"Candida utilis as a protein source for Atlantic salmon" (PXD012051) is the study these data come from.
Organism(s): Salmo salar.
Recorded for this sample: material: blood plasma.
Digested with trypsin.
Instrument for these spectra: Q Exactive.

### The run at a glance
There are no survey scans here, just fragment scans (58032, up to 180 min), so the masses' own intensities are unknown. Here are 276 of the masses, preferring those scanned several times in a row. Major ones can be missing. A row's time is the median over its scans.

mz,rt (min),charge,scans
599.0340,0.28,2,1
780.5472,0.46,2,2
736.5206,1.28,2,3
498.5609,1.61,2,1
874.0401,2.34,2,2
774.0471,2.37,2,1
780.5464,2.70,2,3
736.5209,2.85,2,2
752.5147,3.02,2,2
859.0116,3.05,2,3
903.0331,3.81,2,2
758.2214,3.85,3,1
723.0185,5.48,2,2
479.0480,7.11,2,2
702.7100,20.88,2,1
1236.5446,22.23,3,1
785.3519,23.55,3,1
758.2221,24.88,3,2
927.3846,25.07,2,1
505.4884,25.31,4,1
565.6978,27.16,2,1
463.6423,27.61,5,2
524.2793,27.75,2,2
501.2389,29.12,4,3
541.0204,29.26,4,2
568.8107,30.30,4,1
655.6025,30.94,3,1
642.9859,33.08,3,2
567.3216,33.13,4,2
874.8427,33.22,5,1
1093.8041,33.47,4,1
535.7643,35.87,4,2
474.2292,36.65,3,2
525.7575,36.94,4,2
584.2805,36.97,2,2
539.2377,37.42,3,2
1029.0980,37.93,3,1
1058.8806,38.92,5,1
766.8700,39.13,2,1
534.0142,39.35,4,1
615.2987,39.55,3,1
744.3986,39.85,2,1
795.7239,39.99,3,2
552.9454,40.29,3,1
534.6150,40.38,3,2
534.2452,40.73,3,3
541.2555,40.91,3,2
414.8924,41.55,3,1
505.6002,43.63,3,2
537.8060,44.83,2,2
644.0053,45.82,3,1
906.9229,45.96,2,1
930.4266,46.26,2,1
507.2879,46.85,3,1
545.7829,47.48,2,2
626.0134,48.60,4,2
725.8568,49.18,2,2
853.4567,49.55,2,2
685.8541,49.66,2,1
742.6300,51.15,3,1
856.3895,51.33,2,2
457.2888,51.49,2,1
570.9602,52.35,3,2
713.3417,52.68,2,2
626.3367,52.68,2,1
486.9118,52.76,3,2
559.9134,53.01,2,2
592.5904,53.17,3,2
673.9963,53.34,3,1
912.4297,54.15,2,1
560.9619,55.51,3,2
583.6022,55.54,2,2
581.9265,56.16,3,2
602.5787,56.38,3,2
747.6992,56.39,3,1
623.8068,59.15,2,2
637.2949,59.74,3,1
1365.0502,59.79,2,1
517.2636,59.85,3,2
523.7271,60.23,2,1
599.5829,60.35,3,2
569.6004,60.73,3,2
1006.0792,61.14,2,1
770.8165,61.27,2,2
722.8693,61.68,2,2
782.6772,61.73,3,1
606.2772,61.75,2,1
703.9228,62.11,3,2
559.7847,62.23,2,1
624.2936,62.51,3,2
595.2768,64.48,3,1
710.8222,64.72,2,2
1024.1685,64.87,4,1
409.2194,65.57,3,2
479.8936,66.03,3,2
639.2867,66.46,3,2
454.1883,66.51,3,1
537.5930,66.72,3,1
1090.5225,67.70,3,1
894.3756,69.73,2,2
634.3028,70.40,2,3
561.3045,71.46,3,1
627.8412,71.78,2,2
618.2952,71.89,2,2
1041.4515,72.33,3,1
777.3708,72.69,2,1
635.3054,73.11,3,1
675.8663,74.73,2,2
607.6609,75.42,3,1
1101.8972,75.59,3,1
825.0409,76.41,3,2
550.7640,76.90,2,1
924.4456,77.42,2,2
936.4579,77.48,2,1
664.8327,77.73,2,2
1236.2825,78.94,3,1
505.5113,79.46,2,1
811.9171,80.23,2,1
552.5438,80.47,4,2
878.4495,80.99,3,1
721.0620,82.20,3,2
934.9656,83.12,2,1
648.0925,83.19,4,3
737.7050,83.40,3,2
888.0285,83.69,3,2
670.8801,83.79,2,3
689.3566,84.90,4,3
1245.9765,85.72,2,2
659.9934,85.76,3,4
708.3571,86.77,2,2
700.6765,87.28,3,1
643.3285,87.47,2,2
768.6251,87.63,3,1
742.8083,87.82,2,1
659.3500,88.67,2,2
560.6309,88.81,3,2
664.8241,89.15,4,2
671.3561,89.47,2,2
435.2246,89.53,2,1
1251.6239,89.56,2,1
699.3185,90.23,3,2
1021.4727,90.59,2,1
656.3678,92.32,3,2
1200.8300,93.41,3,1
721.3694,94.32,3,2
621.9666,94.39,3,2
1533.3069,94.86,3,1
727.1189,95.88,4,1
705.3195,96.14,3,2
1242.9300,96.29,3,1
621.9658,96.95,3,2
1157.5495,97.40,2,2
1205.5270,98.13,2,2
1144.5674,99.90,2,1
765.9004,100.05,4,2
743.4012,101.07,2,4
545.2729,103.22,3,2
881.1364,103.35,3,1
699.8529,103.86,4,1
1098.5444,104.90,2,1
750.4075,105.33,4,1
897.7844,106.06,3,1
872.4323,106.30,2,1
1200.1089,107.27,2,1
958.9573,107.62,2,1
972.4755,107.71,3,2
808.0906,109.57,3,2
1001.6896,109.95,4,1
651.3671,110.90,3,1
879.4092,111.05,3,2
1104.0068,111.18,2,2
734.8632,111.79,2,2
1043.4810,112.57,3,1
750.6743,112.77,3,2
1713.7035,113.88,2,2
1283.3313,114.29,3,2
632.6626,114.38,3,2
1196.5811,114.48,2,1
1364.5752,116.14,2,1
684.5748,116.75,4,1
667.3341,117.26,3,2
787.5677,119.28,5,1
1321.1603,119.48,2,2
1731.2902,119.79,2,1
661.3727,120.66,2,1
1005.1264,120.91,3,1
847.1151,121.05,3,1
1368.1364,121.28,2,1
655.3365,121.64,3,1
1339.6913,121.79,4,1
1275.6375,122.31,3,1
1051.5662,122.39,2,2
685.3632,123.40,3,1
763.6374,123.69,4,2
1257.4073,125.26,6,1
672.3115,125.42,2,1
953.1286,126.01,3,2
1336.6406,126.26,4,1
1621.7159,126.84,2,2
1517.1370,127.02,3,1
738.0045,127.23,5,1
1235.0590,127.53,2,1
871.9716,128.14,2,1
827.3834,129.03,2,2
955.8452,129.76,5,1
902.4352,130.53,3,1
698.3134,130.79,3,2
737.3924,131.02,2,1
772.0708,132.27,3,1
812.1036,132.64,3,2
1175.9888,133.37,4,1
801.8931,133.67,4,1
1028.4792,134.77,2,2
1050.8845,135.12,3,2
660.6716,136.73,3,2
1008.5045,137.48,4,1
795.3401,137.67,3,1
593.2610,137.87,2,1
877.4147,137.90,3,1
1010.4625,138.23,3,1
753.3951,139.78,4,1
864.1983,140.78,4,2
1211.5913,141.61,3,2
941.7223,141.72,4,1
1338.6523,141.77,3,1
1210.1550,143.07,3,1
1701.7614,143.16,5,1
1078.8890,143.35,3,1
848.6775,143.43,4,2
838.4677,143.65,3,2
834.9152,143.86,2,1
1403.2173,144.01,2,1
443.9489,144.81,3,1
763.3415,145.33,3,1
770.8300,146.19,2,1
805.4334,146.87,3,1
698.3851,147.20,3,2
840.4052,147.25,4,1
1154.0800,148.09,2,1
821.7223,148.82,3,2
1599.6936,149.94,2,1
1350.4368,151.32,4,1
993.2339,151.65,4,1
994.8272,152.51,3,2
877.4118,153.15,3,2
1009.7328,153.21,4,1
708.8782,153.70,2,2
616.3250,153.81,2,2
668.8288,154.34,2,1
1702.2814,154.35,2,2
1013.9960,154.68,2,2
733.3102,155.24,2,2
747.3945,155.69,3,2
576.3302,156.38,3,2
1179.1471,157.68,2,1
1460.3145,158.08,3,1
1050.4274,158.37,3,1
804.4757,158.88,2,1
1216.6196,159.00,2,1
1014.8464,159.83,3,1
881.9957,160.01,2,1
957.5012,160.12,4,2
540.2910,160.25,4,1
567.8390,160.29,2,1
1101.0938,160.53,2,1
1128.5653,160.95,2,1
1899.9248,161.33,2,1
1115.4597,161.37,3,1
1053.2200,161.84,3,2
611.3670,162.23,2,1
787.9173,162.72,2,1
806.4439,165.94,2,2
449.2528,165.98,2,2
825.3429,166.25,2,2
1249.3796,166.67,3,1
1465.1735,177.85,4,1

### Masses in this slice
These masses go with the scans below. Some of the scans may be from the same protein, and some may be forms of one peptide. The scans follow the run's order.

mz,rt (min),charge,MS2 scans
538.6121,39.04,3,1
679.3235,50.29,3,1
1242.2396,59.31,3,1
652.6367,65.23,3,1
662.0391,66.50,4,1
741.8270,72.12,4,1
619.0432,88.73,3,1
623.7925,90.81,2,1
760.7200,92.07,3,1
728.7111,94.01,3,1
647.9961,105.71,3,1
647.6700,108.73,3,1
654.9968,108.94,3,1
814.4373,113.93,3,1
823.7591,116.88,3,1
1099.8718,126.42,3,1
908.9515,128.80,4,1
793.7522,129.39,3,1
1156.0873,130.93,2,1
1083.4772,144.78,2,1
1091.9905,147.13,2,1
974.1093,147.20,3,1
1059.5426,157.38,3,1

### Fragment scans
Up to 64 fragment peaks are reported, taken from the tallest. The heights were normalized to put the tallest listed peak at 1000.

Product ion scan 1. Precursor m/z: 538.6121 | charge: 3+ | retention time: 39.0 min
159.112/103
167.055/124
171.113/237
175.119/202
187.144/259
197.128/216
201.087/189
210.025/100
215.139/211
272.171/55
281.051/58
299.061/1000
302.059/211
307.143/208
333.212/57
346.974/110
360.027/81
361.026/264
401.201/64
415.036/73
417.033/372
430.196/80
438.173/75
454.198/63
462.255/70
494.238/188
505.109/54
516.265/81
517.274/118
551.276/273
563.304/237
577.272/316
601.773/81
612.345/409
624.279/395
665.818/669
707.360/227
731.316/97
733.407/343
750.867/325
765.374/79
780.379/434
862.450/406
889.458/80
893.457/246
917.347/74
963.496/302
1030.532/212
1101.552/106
Peptide matches: {"IGIGGDAHIRPGYC[+57.0215]K": "99%"}
Source protein: Complement component C9 (c9, A0A1S3LT49)
Ions assigned:
307.143	y2
624.279	y5
780.379	y6
893.457	y7
1030.532	y8
1101.552	y9
551.276	y9(2+)
665.818	y12(2+)
750.867	y14(2+)
171.113	b2

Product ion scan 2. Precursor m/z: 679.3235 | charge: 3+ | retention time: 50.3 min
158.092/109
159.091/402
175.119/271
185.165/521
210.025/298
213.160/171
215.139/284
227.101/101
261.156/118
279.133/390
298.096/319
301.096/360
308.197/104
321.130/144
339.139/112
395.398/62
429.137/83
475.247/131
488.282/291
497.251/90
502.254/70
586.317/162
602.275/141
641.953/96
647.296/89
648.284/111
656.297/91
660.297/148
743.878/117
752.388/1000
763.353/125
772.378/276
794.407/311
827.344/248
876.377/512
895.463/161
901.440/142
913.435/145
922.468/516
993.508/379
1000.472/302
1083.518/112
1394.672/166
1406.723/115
Peptide matches: {"LVC[+57.0215]HMTNWAQYRPSSGK with an M+1 precursor": "90%"}
Source protein: chitinase (LOC106565309, A0A1S3LA77)
Ions assigned:
475.247	y5
794.407	y7
922.468	y8
993.508	y9
497.251	y9(2+)
1394.672	y12
763.353	y13(2+)
213.160	b2
185.165	a2
429.137	C[+57.0215]HM internal
159.091	imm. W

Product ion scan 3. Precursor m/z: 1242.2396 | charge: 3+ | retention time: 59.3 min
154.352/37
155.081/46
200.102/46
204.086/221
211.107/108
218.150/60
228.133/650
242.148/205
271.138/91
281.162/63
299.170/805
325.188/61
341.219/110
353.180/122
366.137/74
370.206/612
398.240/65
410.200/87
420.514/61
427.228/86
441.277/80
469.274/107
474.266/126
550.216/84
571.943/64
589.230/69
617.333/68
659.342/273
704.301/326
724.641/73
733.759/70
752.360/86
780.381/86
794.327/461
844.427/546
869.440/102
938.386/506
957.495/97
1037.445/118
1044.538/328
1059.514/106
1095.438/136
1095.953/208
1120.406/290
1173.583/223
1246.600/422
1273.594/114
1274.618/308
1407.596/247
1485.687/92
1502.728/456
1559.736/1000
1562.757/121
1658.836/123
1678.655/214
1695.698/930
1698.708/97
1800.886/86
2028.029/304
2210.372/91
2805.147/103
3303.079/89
Peptide matches: {"QLGVQAGSC[+57.0215]N[+0.9840]DFTM[+15.9949]LLSVFEKC[+57.0215]KASDAPSAWC[+57.0215]K with an M+2 precursor": "15%", "QLGVQAGSC[+57.0215]NDFTM[+15.9949]LLSVFEKC[+57.0215]KASDAPSAWC[+57.0215]K with an M+3 precursor": "10%", "QLGVQ[+0.9840]AGSC[+57.0215]NDFTM[+15.9949]LLSVFEKC[+57.0215]KASDAPSAWC[+57.0215]K with an M+2 precursor": "5%"}
A deamidated peptide is hard to tell from a heavier isotope of the unmodified one.
Source protein: RNA helicase (dhx40, A0A1S3NTP6), if the peptide is right
Ions assigned (best match):
410.200	y7(2+)
242.148	b2
299.170	b3
398.240	b4
281.162	b3-H2O

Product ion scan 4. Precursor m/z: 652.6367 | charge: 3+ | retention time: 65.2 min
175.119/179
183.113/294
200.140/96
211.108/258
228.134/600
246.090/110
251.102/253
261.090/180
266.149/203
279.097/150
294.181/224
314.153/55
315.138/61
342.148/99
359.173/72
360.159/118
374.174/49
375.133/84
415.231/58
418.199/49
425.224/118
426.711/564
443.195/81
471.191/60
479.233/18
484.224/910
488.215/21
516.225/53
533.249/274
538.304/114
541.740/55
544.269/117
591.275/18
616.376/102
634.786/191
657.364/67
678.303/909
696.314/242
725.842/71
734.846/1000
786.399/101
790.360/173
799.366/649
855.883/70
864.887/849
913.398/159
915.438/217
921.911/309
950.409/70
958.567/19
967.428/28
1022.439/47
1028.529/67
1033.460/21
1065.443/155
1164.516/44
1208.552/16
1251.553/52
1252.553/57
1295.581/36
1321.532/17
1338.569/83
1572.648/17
Peptide matches: {"LNMELSSVDDRYPTC[+57.0215]R": "99%"}
Source protein: NAD(P)(+)--arginine ADP-ribosyltransferase (LOC106602776, A0A1S3RFN6)
Ions assigned:
175.119	y1
533.249	y4
696.314	y5
426.711	y6(2+)
484.224	y7(2+)
541.740	y8(2+)
591.275	y9(2+)
634.786	y10(2+)
678.303	y11(2+)
734.846	y12(2+)
799.366	y13(2+)
864.887	y14(2+)
921.911	y15(2+)
228.134	b2
359.173	b3
488.215	b4
516.225	y4-NH3
418.199	y6-NH3(2+)
950.409	y7-NH3
1065.443	y8-NH3
1164.516	y9-NH3
1338.569	y11-NH3
725.842	y12-H2O(2+)
790.360	y13-H2O(2+)
855.883	y14-H2O(2+)
913.398	y15-NH3(2+)
211.108	b2-NH3
342.148	b3-NH3
471.191	b4-NH3
200.140	a2
246.090	NM internal
261.090	ME internal
374.174	MEL internal
375.133	NME internal

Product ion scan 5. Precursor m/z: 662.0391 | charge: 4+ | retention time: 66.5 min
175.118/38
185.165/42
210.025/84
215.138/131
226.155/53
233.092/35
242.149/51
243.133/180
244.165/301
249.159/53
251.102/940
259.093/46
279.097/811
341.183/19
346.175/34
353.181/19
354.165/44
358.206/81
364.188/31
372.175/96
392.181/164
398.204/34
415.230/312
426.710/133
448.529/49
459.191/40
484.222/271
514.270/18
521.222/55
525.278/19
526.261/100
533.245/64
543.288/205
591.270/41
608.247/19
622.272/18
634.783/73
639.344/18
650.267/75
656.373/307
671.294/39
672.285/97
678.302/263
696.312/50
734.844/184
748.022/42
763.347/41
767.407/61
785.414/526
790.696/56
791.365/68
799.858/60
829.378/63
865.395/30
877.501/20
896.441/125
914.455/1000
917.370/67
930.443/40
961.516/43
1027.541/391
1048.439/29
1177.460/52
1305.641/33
Against scan 4, this peptide measures about 689.24 Da heavier. Recurring here: that scan's y4, y5, y6(2+), y7(2+), y9(2+), y10(2+), y11(2+) and y12(2+). Moved by the same mass: scan 4's b2 to 917.370 (b7 here), b4 to 1177.460 (b9 here).
Peptide matches: {"C[+57.0215]DEERLNMELSSVDDRYPTC[+57.0215]R": "99%"}
Source protein: NAD(P)(+)--arginine ADP-ribosyltransferase (LOC106602776, A0A1S3RFN6)
Ions assigned:
175.118	y1
533.245	y4
696.312	y5
426.710	y6(2+)
484.222	y7(2+)
591.270	y9(2+)
634.783	y10(2+)
678.302	y11(2+)
734.844	y12(2+)
790.696	y19(3+)
917.370	b7
459.191	b7(2+)
1177.460	b9

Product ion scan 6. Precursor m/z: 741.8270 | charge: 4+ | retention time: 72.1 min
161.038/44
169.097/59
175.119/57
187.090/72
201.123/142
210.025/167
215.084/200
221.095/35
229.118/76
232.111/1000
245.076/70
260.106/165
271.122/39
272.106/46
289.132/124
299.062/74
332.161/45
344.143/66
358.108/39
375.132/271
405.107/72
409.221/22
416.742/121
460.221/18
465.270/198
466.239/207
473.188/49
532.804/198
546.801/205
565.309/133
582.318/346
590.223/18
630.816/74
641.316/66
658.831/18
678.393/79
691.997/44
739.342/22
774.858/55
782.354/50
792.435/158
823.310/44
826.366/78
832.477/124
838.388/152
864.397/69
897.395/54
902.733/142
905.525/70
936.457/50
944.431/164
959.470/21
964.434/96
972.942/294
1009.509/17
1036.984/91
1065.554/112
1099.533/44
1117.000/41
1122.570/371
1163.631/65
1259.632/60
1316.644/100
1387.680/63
Peptide matches: {"C[+57.0215]VDIDEC[+57.0215]KGPDGAC[+57.0215]AGHGC[+57.0215]INLVGSFR": "99%"}
Source protein: Fibulin-1 (FBLN1, B5X3N0)
Ions assigned:
175.119	y1
409.221	y3
466.239	y4
565.309	y5
678.393	y6
792.435	y7
905.525	y8
1065.554	y9
1122.570	y10
1259.632	y11
1316.644	y12
658.831	y12(2+)
1387.680	y13
838.388	y16(2+)
944.431	y18(2+)
972.942	y19(2+)
1036.984	y20(2+)
1117.000	y21(2+)
826.366	y23(3+)
260.106	b2
375.132	b3
964.434	y19-NH3(2+)
232.111	a2
201.123	DI-CO internal
229.118	DI internal
245.076	DE internal
289.132	C[+57.0215]K internal
344.143	DID internal
405.107	DEC[+57.0215] internal
473.188	DIDE internal

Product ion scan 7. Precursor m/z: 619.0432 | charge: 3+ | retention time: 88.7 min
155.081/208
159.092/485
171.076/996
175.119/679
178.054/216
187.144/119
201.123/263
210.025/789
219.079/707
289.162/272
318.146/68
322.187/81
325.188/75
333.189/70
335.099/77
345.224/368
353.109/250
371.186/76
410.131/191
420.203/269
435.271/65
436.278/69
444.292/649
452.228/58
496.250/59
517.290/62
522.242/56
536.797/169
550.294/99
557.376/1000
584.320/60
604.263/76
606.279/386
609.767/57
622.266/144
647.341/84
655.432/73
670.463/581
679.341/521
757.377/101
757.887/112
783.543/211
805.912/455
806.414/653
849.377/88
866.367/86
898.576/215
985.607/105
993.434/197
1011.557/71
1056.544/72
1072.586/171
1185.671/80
Peptide matches: {"KKVWINTSDIILVGLR": "99%"}
Source protein: Eukaryotic translation initiation factor 4C (IF1AX, B5X9N2)
Ions assigned:
175.119	y1
345.224	y3
444.292	y4
557.376	y5
670.463	y6
783.543	y7
898.576	y8
985.607	y9
655.432	b5
1072.586	b9
536.797	b9(2+)
1185.671	b10
584.320	b10-H2O(2+)
159.092	imm. W

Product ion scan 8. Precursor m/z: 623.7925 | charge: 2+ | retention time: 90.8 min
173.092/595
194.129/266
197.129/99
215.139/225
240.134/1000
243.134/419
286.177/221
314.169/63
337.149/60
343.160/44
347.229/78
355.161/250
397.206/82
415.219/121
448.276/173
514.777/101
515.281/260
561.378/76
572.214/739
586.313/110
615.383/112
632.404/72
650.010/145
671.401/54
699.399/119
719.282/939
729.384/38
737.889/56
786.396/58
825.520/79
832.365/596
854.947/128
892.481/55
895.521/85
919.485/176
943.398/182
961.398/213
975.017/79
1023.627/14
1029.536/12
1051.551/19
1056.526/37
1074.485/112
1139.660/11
Peptide matches: {"TALEGQEDIEAA": "60%"}
Source protein: Ubiquitin domain-containing protein 1 isoform X1 (ubtd1a, A0A1S3RV62), if the peptide is right
Ions assigned:
832.365	y8
961.398	y9
1074.485	y10
173.092	b2
286.177	b3
415.219	b4
943.398	y9-H2O
397.206	b4-H2O
314.169	ALE internal

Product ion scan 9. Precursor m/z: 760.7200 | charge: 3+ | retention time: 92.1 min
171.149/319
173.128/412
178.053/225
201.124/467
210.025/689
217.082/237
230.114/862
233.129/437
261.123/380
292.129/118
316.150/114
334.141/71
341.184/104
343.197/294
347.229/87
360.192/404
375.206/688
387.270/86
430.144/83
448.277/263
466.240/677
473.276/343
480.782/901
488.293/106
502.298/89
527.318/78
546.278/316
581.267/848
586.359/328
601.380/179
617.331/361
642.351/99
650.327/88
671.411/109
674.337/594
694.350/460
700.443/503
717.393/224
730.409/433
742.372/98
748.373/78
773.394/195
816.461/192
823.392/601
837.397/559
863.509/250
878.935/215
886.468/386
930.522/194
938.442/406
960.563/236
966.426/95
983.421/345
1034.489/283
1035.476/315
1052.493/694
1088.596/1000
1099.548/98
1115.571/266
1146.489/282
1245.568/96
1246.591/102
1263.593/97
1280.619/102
Peptide matches: {"TQIMKEGLVDINTYQNWAR": "99%"}
Source protein: Complement component C9 (c9, A0A1S3LT49)
Ions assigned:
546.278	y4
674.337	y5
837.397	y6
938.442	y7
1052.493	y8
230.114	b2
343.197	b3
1115.571	b10
1034.489	y8-H2O
1035.476	y8-NH3

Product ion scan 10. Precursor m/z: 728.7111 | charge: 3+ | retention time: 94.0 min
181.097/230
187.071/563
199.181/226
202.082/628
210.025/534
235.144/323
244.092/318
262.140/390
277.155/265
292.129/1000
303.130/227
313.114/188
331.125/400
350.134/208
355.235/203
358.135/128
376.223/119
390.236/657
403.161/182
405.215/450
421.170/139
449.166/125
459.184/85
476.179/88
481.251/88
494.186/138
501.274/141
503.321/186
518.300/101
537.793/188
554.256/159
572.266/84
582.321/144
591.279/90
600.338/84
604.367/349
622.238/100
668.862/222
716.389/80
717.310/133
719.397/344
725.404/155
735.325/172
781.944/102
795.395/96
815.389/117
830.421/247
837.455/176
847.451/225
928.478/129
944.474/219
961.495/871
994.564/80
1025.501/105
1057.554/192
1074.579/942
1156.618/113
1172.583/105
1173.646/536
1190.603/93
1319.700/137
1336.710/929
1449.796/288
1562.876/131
Peptide matches: {"SGGEYQLIYVLNQDTIKDK": "99%"}
Source protein: Complement component C9 (c9, A0A1S3LT49)
Ions assigned:
262.140	y2
390.236	y3
503.321	y4
604.367	y5
719.397	y6
847.451	y7
961.495	y8
481.251	y8(2+)
1074.579	y9
537.793	y9(2+)
1173.646	y10
1336.710	y11
668.862	y11(2+)
1449.796	y12
725.404	y12(2+)
1562.876	y13
781.944	y13(2+)
202.082	b3
331.125	b4
494.186	b5
735.325	b7
944.474	y8-NH3
1057.554	y9-NH3
1156.618	y10-NH3
716.389	y12-H2O(2+)
837.455	y14-NH3(2+)
313.114	b4-H2O
476.179	b5-H2O
303.130	a4
187.071	GE internal
244.092	QD internal
277.155	IY internal
292.129	YQ internal
350.134	GEY internal
355.235	QLI internal
358.135	NQD internal
376.223	IYV internal
403.161	EYQ-H2O internal
405.215	YQL internal
421.170	EYQ internal
459.184	NQDT internal
518.300	YQLI internal

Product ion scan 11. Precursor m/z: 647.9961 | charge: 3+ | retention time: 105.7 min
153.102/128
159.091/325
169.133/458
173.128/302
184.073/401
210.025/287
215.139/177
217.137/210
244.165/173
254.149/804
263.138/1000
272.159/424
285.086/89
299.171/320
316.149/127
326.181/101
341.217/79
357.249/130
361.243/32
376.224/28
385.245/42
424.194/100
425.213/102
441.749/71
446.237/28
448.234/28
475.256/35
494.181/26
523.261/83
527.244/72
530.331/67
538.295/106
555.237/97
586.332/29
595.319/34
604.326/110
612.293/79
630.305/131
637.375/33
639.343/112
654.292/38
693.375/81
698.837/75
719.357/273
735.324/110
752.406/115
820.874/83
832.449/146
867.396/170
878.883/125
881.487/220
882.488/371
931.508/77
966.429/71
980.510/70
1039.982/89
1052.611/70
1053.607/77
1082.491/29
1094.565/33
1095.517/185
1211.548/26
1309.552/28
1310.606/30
Compared with scan 10, this peptide measures about 242.14 Da lighter. Recurring here: scan 10's b5 and b7. Moved by the same mass: that scan's y8 to 719.357 (y6 here), y9 to 832.449 (y7 here), y10 to 931.508 (y8 here), y11 to 1094.565 (y9 here).
Peptide matches: {"SGGEYQLIYVLN[+0.9840]QDTIK": "80%"}
Source protein: Complement component C9 (c9, A0A1S3LT49), if the peptide is right
Ions assigned:
361.243	y3
604.326	y5
719.357	y6
832.449	y7
931.508	y8
1094.565	y9
494.181	b5
735.324	b7
595.319	y10-H2O(2+)
184.073	b3-H2O

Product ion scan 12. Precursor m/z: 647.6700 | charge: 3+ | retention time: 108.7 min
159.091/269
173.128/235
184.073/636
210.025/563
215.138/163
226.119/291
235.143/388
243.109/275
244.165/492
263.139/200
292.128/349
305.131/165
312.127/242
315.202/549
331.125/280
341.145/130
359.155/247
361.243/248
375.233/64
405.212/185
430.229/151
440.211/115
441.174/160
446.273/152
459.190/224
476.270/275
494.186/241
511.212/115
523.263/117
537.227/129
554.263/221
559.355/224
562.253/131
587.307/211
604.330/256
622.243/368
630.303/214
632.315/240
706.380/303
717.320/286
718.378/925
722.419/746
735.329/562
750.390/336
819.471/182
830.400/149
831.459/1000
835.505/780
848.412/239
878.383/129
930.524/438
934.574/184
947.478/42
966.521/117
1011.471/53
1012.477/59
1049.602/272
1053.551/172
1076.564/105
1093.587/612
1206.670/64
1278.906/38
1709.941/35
Compared with scan 10, the neutral mass is about 243.12 Da lighter. The peaks in common include scan 10's b4, b5 and b7. Moved by the same mass: that scan's y5 to 361.243 (y3 here), y6 to 476.270 (y4 here), y7 to 604.330 (y5 here), y8 to 718.378 (y6 here), y9 to 831.459 (y7 here).
Peptide matches: {"SGGEYQLIYVLNQDTIK": "99%"}
Source protein: Complement component C9 (c9, A0A1S3LT49)
Ions assigned:
361.243	y3
476.270	y4
604.330	y5
718.378	y6
831.459	y7
930.524	y8
1093.587	y9
1206.670	y10
331.125	b4
494.186	b5
622.243	b6
735.329	b7
848.412	b8
1011.471	b9
587.307	y5-NH3
1076.564	y9-NH3
184.073	b3-H2O
717.320	b7-H2O
830.400	b8-H2O
215.138	TI internal
235.143	YV-CO internal
243.109	NQ internal
263.139	YV internal
292.128	YQ internal
405.212	YQL internal
1012.477	b9 isotope
Likely co-fragmented peptide: GSVDVLYLALSR/2 at m/z 646.86, with b4 359.155, y3 375.233, y4 446.273, y5 559.355, y6 722.419, y7 835.505, y8 934.574, y9 1049.602

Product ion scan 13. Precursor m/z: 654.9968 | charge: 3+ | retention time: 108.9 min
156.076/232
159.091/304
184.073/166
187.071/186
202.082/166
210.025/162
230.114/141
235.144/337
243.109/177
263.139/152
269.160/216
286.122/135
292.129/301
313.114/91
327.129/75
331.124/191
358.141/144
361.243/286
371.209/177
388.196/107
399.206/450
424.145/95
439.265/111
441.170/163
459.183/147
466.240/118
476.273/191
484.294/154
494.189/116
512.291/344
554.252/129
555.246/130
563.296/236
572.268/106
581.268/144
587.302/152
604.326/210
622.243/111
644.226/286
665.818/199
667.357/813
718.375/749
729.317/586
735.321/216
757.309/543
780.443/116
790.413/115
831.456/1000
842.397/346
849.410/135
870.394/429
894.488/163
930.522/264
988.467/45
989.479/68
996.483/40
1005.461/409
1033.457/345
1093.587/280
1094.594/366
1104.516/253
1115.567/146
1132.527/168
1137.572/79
Peptide matches: no confident match

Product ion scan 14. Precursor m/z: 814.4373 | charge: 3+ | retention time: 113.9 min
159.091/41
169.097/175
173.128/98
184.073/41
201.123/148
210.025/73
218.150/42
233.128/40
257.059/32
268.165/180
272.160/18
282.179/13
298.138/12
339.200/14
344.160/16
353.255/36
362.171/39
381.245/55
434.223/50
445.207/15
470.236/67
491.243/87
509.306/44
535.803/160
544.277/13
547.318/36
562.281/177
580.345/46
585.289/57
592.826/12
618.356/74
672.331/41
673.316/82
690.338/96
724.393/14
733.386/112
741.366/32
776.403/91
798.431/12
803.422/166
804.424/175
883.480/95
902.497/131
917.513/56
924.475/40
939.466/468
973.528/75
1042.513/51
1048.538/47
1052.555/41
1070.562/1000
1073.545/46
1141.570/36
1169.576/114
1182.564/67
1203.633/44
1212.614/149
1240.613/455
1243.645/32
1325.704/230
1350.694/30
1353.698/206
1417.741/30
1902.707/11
Peptide matches: no reliable match

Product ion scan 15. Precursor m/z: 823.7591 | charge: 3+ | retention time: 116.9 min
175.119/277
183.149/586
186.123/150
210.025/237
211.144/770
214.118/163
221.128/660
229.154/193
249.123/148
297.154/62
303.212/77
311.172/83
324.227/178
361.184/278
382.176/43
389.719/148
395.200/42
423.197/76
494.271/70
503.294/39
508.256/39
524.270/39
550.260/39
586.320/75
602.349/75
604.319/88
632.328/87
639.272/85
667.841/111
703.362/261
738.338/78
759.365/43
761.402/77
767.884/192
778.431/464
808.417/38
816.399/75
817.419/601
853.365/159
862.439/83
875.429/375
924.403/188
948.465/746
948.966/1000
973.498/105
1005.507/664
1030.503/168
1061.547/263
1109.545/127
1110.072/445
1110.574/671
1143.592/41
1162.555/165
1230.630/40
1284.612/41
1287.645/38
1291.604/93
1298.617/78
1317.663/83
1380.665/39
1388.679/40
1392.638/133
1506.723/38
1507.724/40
Peptide matches: {"TFPLIFDVEASSLGPDANVYRR with an M+2 precursor": "90%"}
Source protein: NAD(P)(+)--arginine ADP-ribosyltransferase (LOC106602776, A0A1S3RFN6)
Ions assigned:
175.119	y1
778.431	y6
389.719	y6(2+)
524.270	y9(2+)
667.841	y12(2+)
703.362	y13(2+)
767.884	y14(2+)
817.419	y15(2+)
948.465	y17(2+)
1061.547	y19(2+)
1110.072	y20(2+)
249.123	b2
761.402	y6-NH3
1030.503	y9-NH3
1143.592	y10-NH3
1230.630	y11-NH3
1317.663	y12-NH3
1388.679	y13-NH3
759.365	y14-NH3(2+)
808.417	y15-H2O(2+)
221.128	a2
324.227	PLI internal
586.320	PLIFD internal
948.966	y17(2+) isotope
1110.574	y20(2+) isotope

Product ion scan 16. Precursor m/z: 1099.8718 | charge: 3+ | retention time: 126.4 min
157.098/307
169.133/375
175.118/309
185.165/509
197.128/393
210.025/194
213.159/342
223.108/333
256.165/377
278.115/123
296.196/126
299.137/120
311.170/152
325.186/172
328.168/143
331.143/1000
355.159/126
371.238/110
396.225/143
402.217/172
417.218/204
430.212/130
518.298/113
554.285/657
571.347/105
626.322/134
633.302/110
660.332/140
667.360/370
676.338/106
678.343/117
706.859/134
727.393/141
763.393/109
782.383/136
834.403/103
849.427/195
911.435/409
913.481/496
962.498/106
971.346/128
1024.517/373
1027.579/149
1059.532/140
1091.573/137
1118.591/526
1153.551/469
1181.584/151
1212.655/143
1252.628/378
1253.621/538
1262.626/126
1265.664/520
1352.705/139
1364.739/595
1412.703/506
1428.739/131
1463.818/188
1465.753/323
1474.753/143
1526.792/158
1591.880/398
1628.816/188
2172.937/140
Peptide matches: {"GVPAASYGRMYSGTGSLSGTGSLSQPASRYSSR with an M+2 precursor": "60%"}
Source protein: Cadherin EGF LAG seven-pass G-type receptor 3 (LOC106566780, A0A1S3LI69), if the peptide is right
Ions assigned:
175.118	y1
626.322	y11(2+)
157.098	b2
325.186	b4
396.225	b5
1153.551	b11

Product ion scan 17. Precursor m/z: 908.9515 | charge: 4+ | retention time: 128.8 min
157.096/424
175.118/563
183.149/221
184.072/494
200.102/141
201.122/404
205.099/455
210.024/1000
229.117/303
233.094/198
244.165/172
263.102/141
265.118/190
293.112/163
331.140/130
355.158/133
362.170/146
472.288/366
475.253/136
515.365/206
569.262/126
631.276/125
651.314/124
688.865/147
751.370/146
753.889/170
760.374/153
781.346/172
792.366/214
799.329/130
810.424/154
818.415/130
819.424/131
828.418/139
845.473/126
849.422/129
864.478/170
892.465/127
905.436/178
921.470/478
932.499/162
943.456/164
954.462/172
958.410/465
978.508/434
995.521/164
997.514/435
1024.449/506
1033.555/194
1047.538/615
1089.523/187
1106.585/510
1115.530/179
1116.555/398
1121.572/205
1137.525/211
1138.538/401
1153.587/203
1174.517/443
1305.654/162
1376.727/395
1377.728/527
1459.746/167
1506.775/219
Peptide matches: {"TMSPAHSSPQLSSDIVFDILEGNVQNSFDIVKR with an M+1 precursor": "20%", "TMSPAHSSPQLSSDIVFDILEGN[+0.9840]VQNSFDIVKR": "10%"}
A deamidated peptide is hard to tell from a heavier isotope of the unmodified one.
Source protein: Fibulin-1 (FBLN1, B5X3N0), if the peptide is right
Ions assigned (best match):
175.118	y1
515.365	y4
864.478	y7
1106.585	y9
1376.727	y12
688.865	y12(2+)
997.514	y17(2+)
233.094	b2
799.329	b8
1024.449	b10
1137.525	b11
569.262	b11(2+)
205.099	a2
362.170	VFD internal
475.253	DIVF internal
1138.538	b11 isotope
1377.728	y12 isotope

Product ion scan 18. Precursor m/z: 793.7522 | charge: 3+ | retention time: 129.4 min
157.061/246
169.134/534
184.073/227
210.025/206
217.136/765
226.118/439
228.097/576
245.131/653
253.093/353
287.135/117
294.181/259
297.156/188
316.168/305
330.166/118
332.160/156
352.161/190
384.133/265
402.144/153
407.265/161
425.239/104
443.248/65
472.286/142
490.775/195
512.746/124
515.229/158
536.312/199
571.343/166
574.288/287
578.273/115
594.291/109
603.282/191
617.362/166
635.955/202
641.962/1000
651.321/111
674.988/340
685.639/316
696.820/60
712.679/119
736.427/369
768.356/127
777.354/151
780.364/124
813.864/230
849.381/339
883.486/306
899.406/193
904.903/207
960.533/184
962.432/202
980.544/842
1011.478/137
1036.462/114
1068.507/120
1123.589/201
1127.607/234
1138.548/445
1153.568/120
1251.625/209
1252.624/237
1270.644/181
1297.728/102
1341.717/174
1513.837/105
Peptide matches: {"SSALELAGHSQGLFPFSLELFK with an M+1 precursor": "90%"}
Source protein: Oncoprotein-induced transcript 3 protein (oit3, A0ABM3DHJ1)
Ions assigned:
294.181	y2
407.265	y3
536.312	y4
736.427	y6
883.486	y7
980.544	y8
490.775	y8(2+)
1127.607	y9
1297.728	y11
1138.548	b12
1251.625	b13
157.061	b2-H2O
228.097	b3-H2O
330.166	SLE internal
332.160	PFS internal
443.248	SLEL internal
574.288	PFSLE internal
1252.624	b13 isotope

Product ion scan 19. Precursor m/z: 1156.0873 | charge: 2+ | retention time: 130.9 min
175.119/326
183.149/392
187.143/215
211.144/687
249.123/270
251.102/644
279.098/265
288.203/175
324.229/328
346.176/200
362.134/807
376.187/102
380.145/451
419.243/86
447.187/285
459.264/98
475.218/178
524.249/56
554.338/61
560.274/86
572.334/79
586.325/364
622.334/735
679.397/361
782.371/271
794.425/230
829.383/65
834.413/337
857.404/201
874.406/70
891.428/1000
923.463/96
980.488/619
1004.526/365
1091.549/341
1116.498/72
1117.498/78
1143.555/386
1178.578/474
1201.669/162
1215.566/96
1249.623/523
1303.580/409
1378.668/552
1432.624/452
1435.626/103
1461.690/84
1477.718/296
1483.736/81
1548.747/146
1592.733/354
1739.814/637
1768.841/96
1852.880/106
Peptide matches: {"TFPLIFDVEASSLGPDANVYR": "99%"}
Source protein: NAD(P)(+)--arginine ADP-ribosyltransferase (LOC106602776, A0A1S3RFN6)
Ions assigned:
175.119	y1
622.334	y5
834.413	y7
891.428	y8
1004.526	y9
1091.549	y10
1178.578	y11
1249.623	y12
1378.668	y13
1477.718	y14
1592.733	y15
1739.814	y16
1852.880	y17
249.123	b2
346.176	b3
459.264	b4
572.334	b5
419.243	y3-H2O
874.406	y8-NH3
554.338	b5-H2O
183.149	PL-CO internal
211.144	PL internal
324.229	PLI internal
376.187	IFD internal
586.325	PLIFD internal

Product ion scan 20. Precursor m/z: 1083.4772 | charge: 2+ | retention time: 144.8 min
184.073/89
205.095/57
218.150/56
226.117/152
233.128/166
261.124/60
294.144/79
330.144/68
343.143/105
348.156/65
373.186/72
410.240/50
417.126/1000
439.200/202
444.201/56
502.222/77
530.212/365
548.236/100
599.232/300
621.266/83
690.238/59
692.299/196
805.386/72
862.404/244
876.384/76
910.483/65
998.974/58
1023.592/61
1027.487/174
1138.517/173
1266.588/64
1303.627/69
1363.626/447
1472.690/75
Peptide matches: {"C[+39.9949]LC[+57.0215]LC[+57.0215]LPQFEGLAC[+57.0215]QDAK": "75%"}
Source protein: Complement component C9 (c9, A0A1S3LT49), if the peptide is right
Ions assigned:
218.150	y2
621.266	y5
692.299	y6
805.386	y7
862.404	y8
1138.517	y10
1266.588	y11
1363.626	y12
417.126	b3
530.212	b4
690.238	b5
444.201	y4-NH3
226.117	PQ internal
373.186	PQF internal

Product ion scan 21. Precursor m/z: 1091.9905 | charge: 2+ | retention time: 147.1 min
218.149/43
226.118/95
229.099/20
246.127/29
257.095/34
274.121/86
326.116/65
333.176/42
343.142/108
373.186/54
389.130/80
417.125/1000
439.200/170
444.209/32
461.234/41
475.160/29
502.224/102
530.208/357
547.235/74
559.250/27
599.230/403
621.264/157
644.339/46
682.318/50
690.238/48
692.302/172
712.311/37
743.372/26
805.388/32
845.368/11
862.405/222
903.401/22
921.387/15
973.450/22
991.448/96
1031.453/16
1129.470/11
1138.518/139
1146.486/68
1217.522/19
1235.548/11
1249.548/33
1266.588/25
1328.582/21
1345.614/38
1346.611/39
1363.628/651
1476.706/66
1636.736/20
Peptide matches: {"C[+57.0215]LC[+57.0215]LC[+57.0215]LPQFEGLAC[+57.0215]QDAK": "99%"}
Source protein: Complement component C9 (c9, A0A1S3LT49)
Ions assigned:
218.149	y2
333.176	y3
461.234	y4
621.264	y5
692.302	y6
805.388	y7
862.405	y8
991.448	y9
1138.518	y10
1363.628	y12
682.318	y12(2+)
1476.706	y13
1636.736	y14
274.121	b2
547.235	b4
444.209	y4-NH3
1249.548	y11-NH3
1345.614	y12-H2O
1346.611	y12-NH3
246.127	a2
226.118	PQ internal
373.186	PQF internal
475.160	AC[+57.0215]QD internal
559.250	PQFEG internal

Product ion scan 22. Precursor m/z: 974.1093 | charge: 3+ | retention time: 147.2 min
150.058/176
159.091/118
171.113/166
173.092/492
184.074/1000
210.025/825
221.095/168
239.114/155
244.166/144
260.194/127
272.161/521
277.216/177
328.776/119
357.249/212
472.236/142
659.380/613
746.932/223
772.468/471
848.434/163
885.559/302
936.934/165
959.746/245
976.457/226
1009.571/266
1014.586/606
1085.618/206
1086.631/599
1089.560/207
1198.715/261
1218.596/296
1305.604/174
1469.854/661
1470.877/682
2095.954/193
Peptide matches: {"GALTWHFYLESIGTMTNLNC[+57.0215]AMTSAM": "60%"}
Source protein: NAD(P)(+)--arginine ADP-ribosyltransferase (LOC106602776, A0A1S3RFN6), if the peptide is right
Ions assigned:
150.058	y1
221.095	y2
976.457	b8
1089.560	b9
1218.596	b10
1305.604	b11
159.091	imm. W

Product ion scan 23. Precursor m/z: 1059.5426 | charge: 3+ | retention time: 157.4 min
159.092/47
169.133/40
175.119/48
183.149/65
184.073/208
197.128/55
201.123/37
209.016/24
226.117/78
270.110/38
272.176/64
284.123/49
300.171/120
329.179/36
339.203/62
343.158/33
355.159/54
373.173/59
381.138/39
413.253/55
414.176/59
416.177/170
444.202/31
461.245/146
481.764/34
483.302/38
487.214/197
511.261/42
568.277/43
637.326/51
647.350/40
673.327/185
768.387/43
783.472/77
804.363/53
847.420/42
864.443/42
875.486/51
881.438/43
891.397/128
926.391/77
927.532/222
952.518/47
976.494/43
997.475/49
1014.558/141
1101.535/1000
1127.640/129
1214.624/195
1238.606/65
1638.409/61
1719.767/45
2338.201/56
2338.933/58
Peptide matches: {"[+43.0058]-TVGDAPALLSSEPEPIQTLIPLSMPDANTR": "35%"}
Source protein: Complement component C9 (c9, A0A1S3LT49), if the peptide is right
Ions assigned:
175.119	y1
461.245	y4
673.327	y6
804.363	y7
891.397	y8
1101.535	y10
1214.624	y11
416.177	b4
487.214	b5
768.387	b8
226.117	b2-H2O
201.123	LS internal
284.123	DAP internal
339.203	PIQ internal
343.158	VGDA internal
355.159	DAPA internal

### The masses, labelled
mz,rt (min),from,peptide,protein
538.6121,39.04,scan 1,IGIGGDAHIRPGYC[+57.0215]K,Complement component C9 (A0A1S3LT49)
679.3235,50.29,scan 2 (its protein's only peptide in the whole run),LVC[+57.0215]HMTNWAQYRPSSGK with an M+1 precursor,chitinase (A0A1S3LA77) (rests on one peptide)
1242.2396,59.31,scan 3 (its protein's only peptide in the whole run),QLGVQAGSC[+57.0215]N[+0.9840]DFTM[+15.9949]LLSVFEKC[+57.0215]KASDAPSAWC[+57.0215]K with an M+2 precursor (only a guess),"dhx40, if the peptide is right (rests on one peptide)"
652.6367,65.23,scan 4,LNMELSSVDDRYPTC[+57.0215]R,NAD(P)(+)--arginine ADP-ribosyltransferase (A0A1S3RFN6)
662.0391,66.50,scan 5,C[+57.0215]DEERLNMELSSVDDRYPTC[+57.0215]R,NAD(P)(+)--arginine ADP-ribosyltransferase (A0A1S3RFN6)
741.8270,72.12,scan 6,C[+57.0215]VDIDEC[+57.0215]KGPDGAC[+57.0215]AGHGC[+57.0215]INLVGSFR,FBLN1
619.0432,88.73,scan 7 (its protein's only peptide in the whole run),KKVWINTSDIILVGLR,IF1AX (rests on one peptide)
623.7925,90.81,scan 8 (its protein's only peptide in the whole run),TALEGQEDIEAA (uncertain),"ubtd1a, if the peptide is right (rests on one peptide)"
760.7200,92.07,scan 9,TQIMKEGLVDINTYQNWAR,Complement component C9 (A0A1S3LT49)
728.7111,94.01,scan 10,SGGEYQLIYVLNQDTIKDK,Complement component C9 (A0A1S3LT49)
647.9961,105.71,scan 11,SGGEYQLIYVLN[+0.9840]QDTIK (uncertain),"Complement component C9 (A0A1S3LT49), if the peptide is right"
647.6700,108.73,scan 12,SGGEYQLIYVLNQDTIK,Complement component C9 (A0A1S3LT49)
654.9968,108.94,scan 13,unknown,-
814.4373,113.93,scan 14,unknown,-
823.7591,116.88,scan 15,TFPLIFDVEASSLGPDANVYRR with an M+2 precursor,NAD(P)(+)--arginine ADP-ribosyltransferase (A0A1S3RFN6)
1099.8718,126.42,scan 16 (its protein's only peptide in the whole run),GVPAASYGRMYSGTGSLSGTGSLSQPASRYSSR with an M+2 precursor (uncertain),"Cadherin EGF LAG seven-pass G-type receptor 3 (A0A1S3LI69), if the peptide is right (rests on one peptide)"
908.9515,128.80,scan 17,TMSPAHSSPQLSSDIVFDILEGNVQNSFDIVKR with an M+1 precursor (only a guess),"FBLN1, if the peptide is right"
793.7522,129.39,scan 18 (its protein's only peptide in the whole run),SSALELAGHSQGLFPFSLELFK with an M+1 precursor,oit3 (rests on one peptide)
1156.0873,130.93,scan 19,TFPLIFDVEASSLGPDANVYR,NAD(P)(+)--arginine ADP-ribosyltransferase (A0A1S3RFN6)
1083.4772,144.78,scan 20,C[+39.9949]LC[+57.0215]LC[+57.0215]LPQFEGLAC[+57.0215]QDAK (uncertain),"Complement component C9 (A0A1S3LT49), if the peptide is right"
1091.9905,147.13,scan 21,C[+57.0215]LC[+57.0215]LC[+57.0215]LPQFEGLAC[+57.0215]QDAK,Complement component C9 (A0A1S3LT49)
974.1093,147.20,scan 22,GALTWHFYLESIGTMTNLNC[+57.0215]AMTSAM (uncertain),"NAD(P)(+)--arginine ADP-ribosyltransferase (A0A1S3RFN6), if the peptide is right"
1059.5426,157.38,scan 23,[+43.0058]-TVGDAPALLSSEPEPIQTLIPLSMPDANTR (only a guess),"Complement component C9 (A0A1S3LT49), if the peptide is right"

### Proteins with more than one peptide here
- Scans 1, 9, 10, 12 and 21: 5 peptides of Complement component C9 (c9, A0A1S3LT49). These scans cover residues 350-368, 391-405, 441-459 and 525-542 of its 602 residues. Scans 11, 20 and 23 may belong here too.
- Scans 4, 5, 15 and 19: 4 peptides of NAD(P)(+)--arginine ADP-ribosyltransferase (LOC106602776, A0A1S3RFN6). These scans cover residues 27-47 and 105-126 of its 272 residues. Scan 22 may belong here too.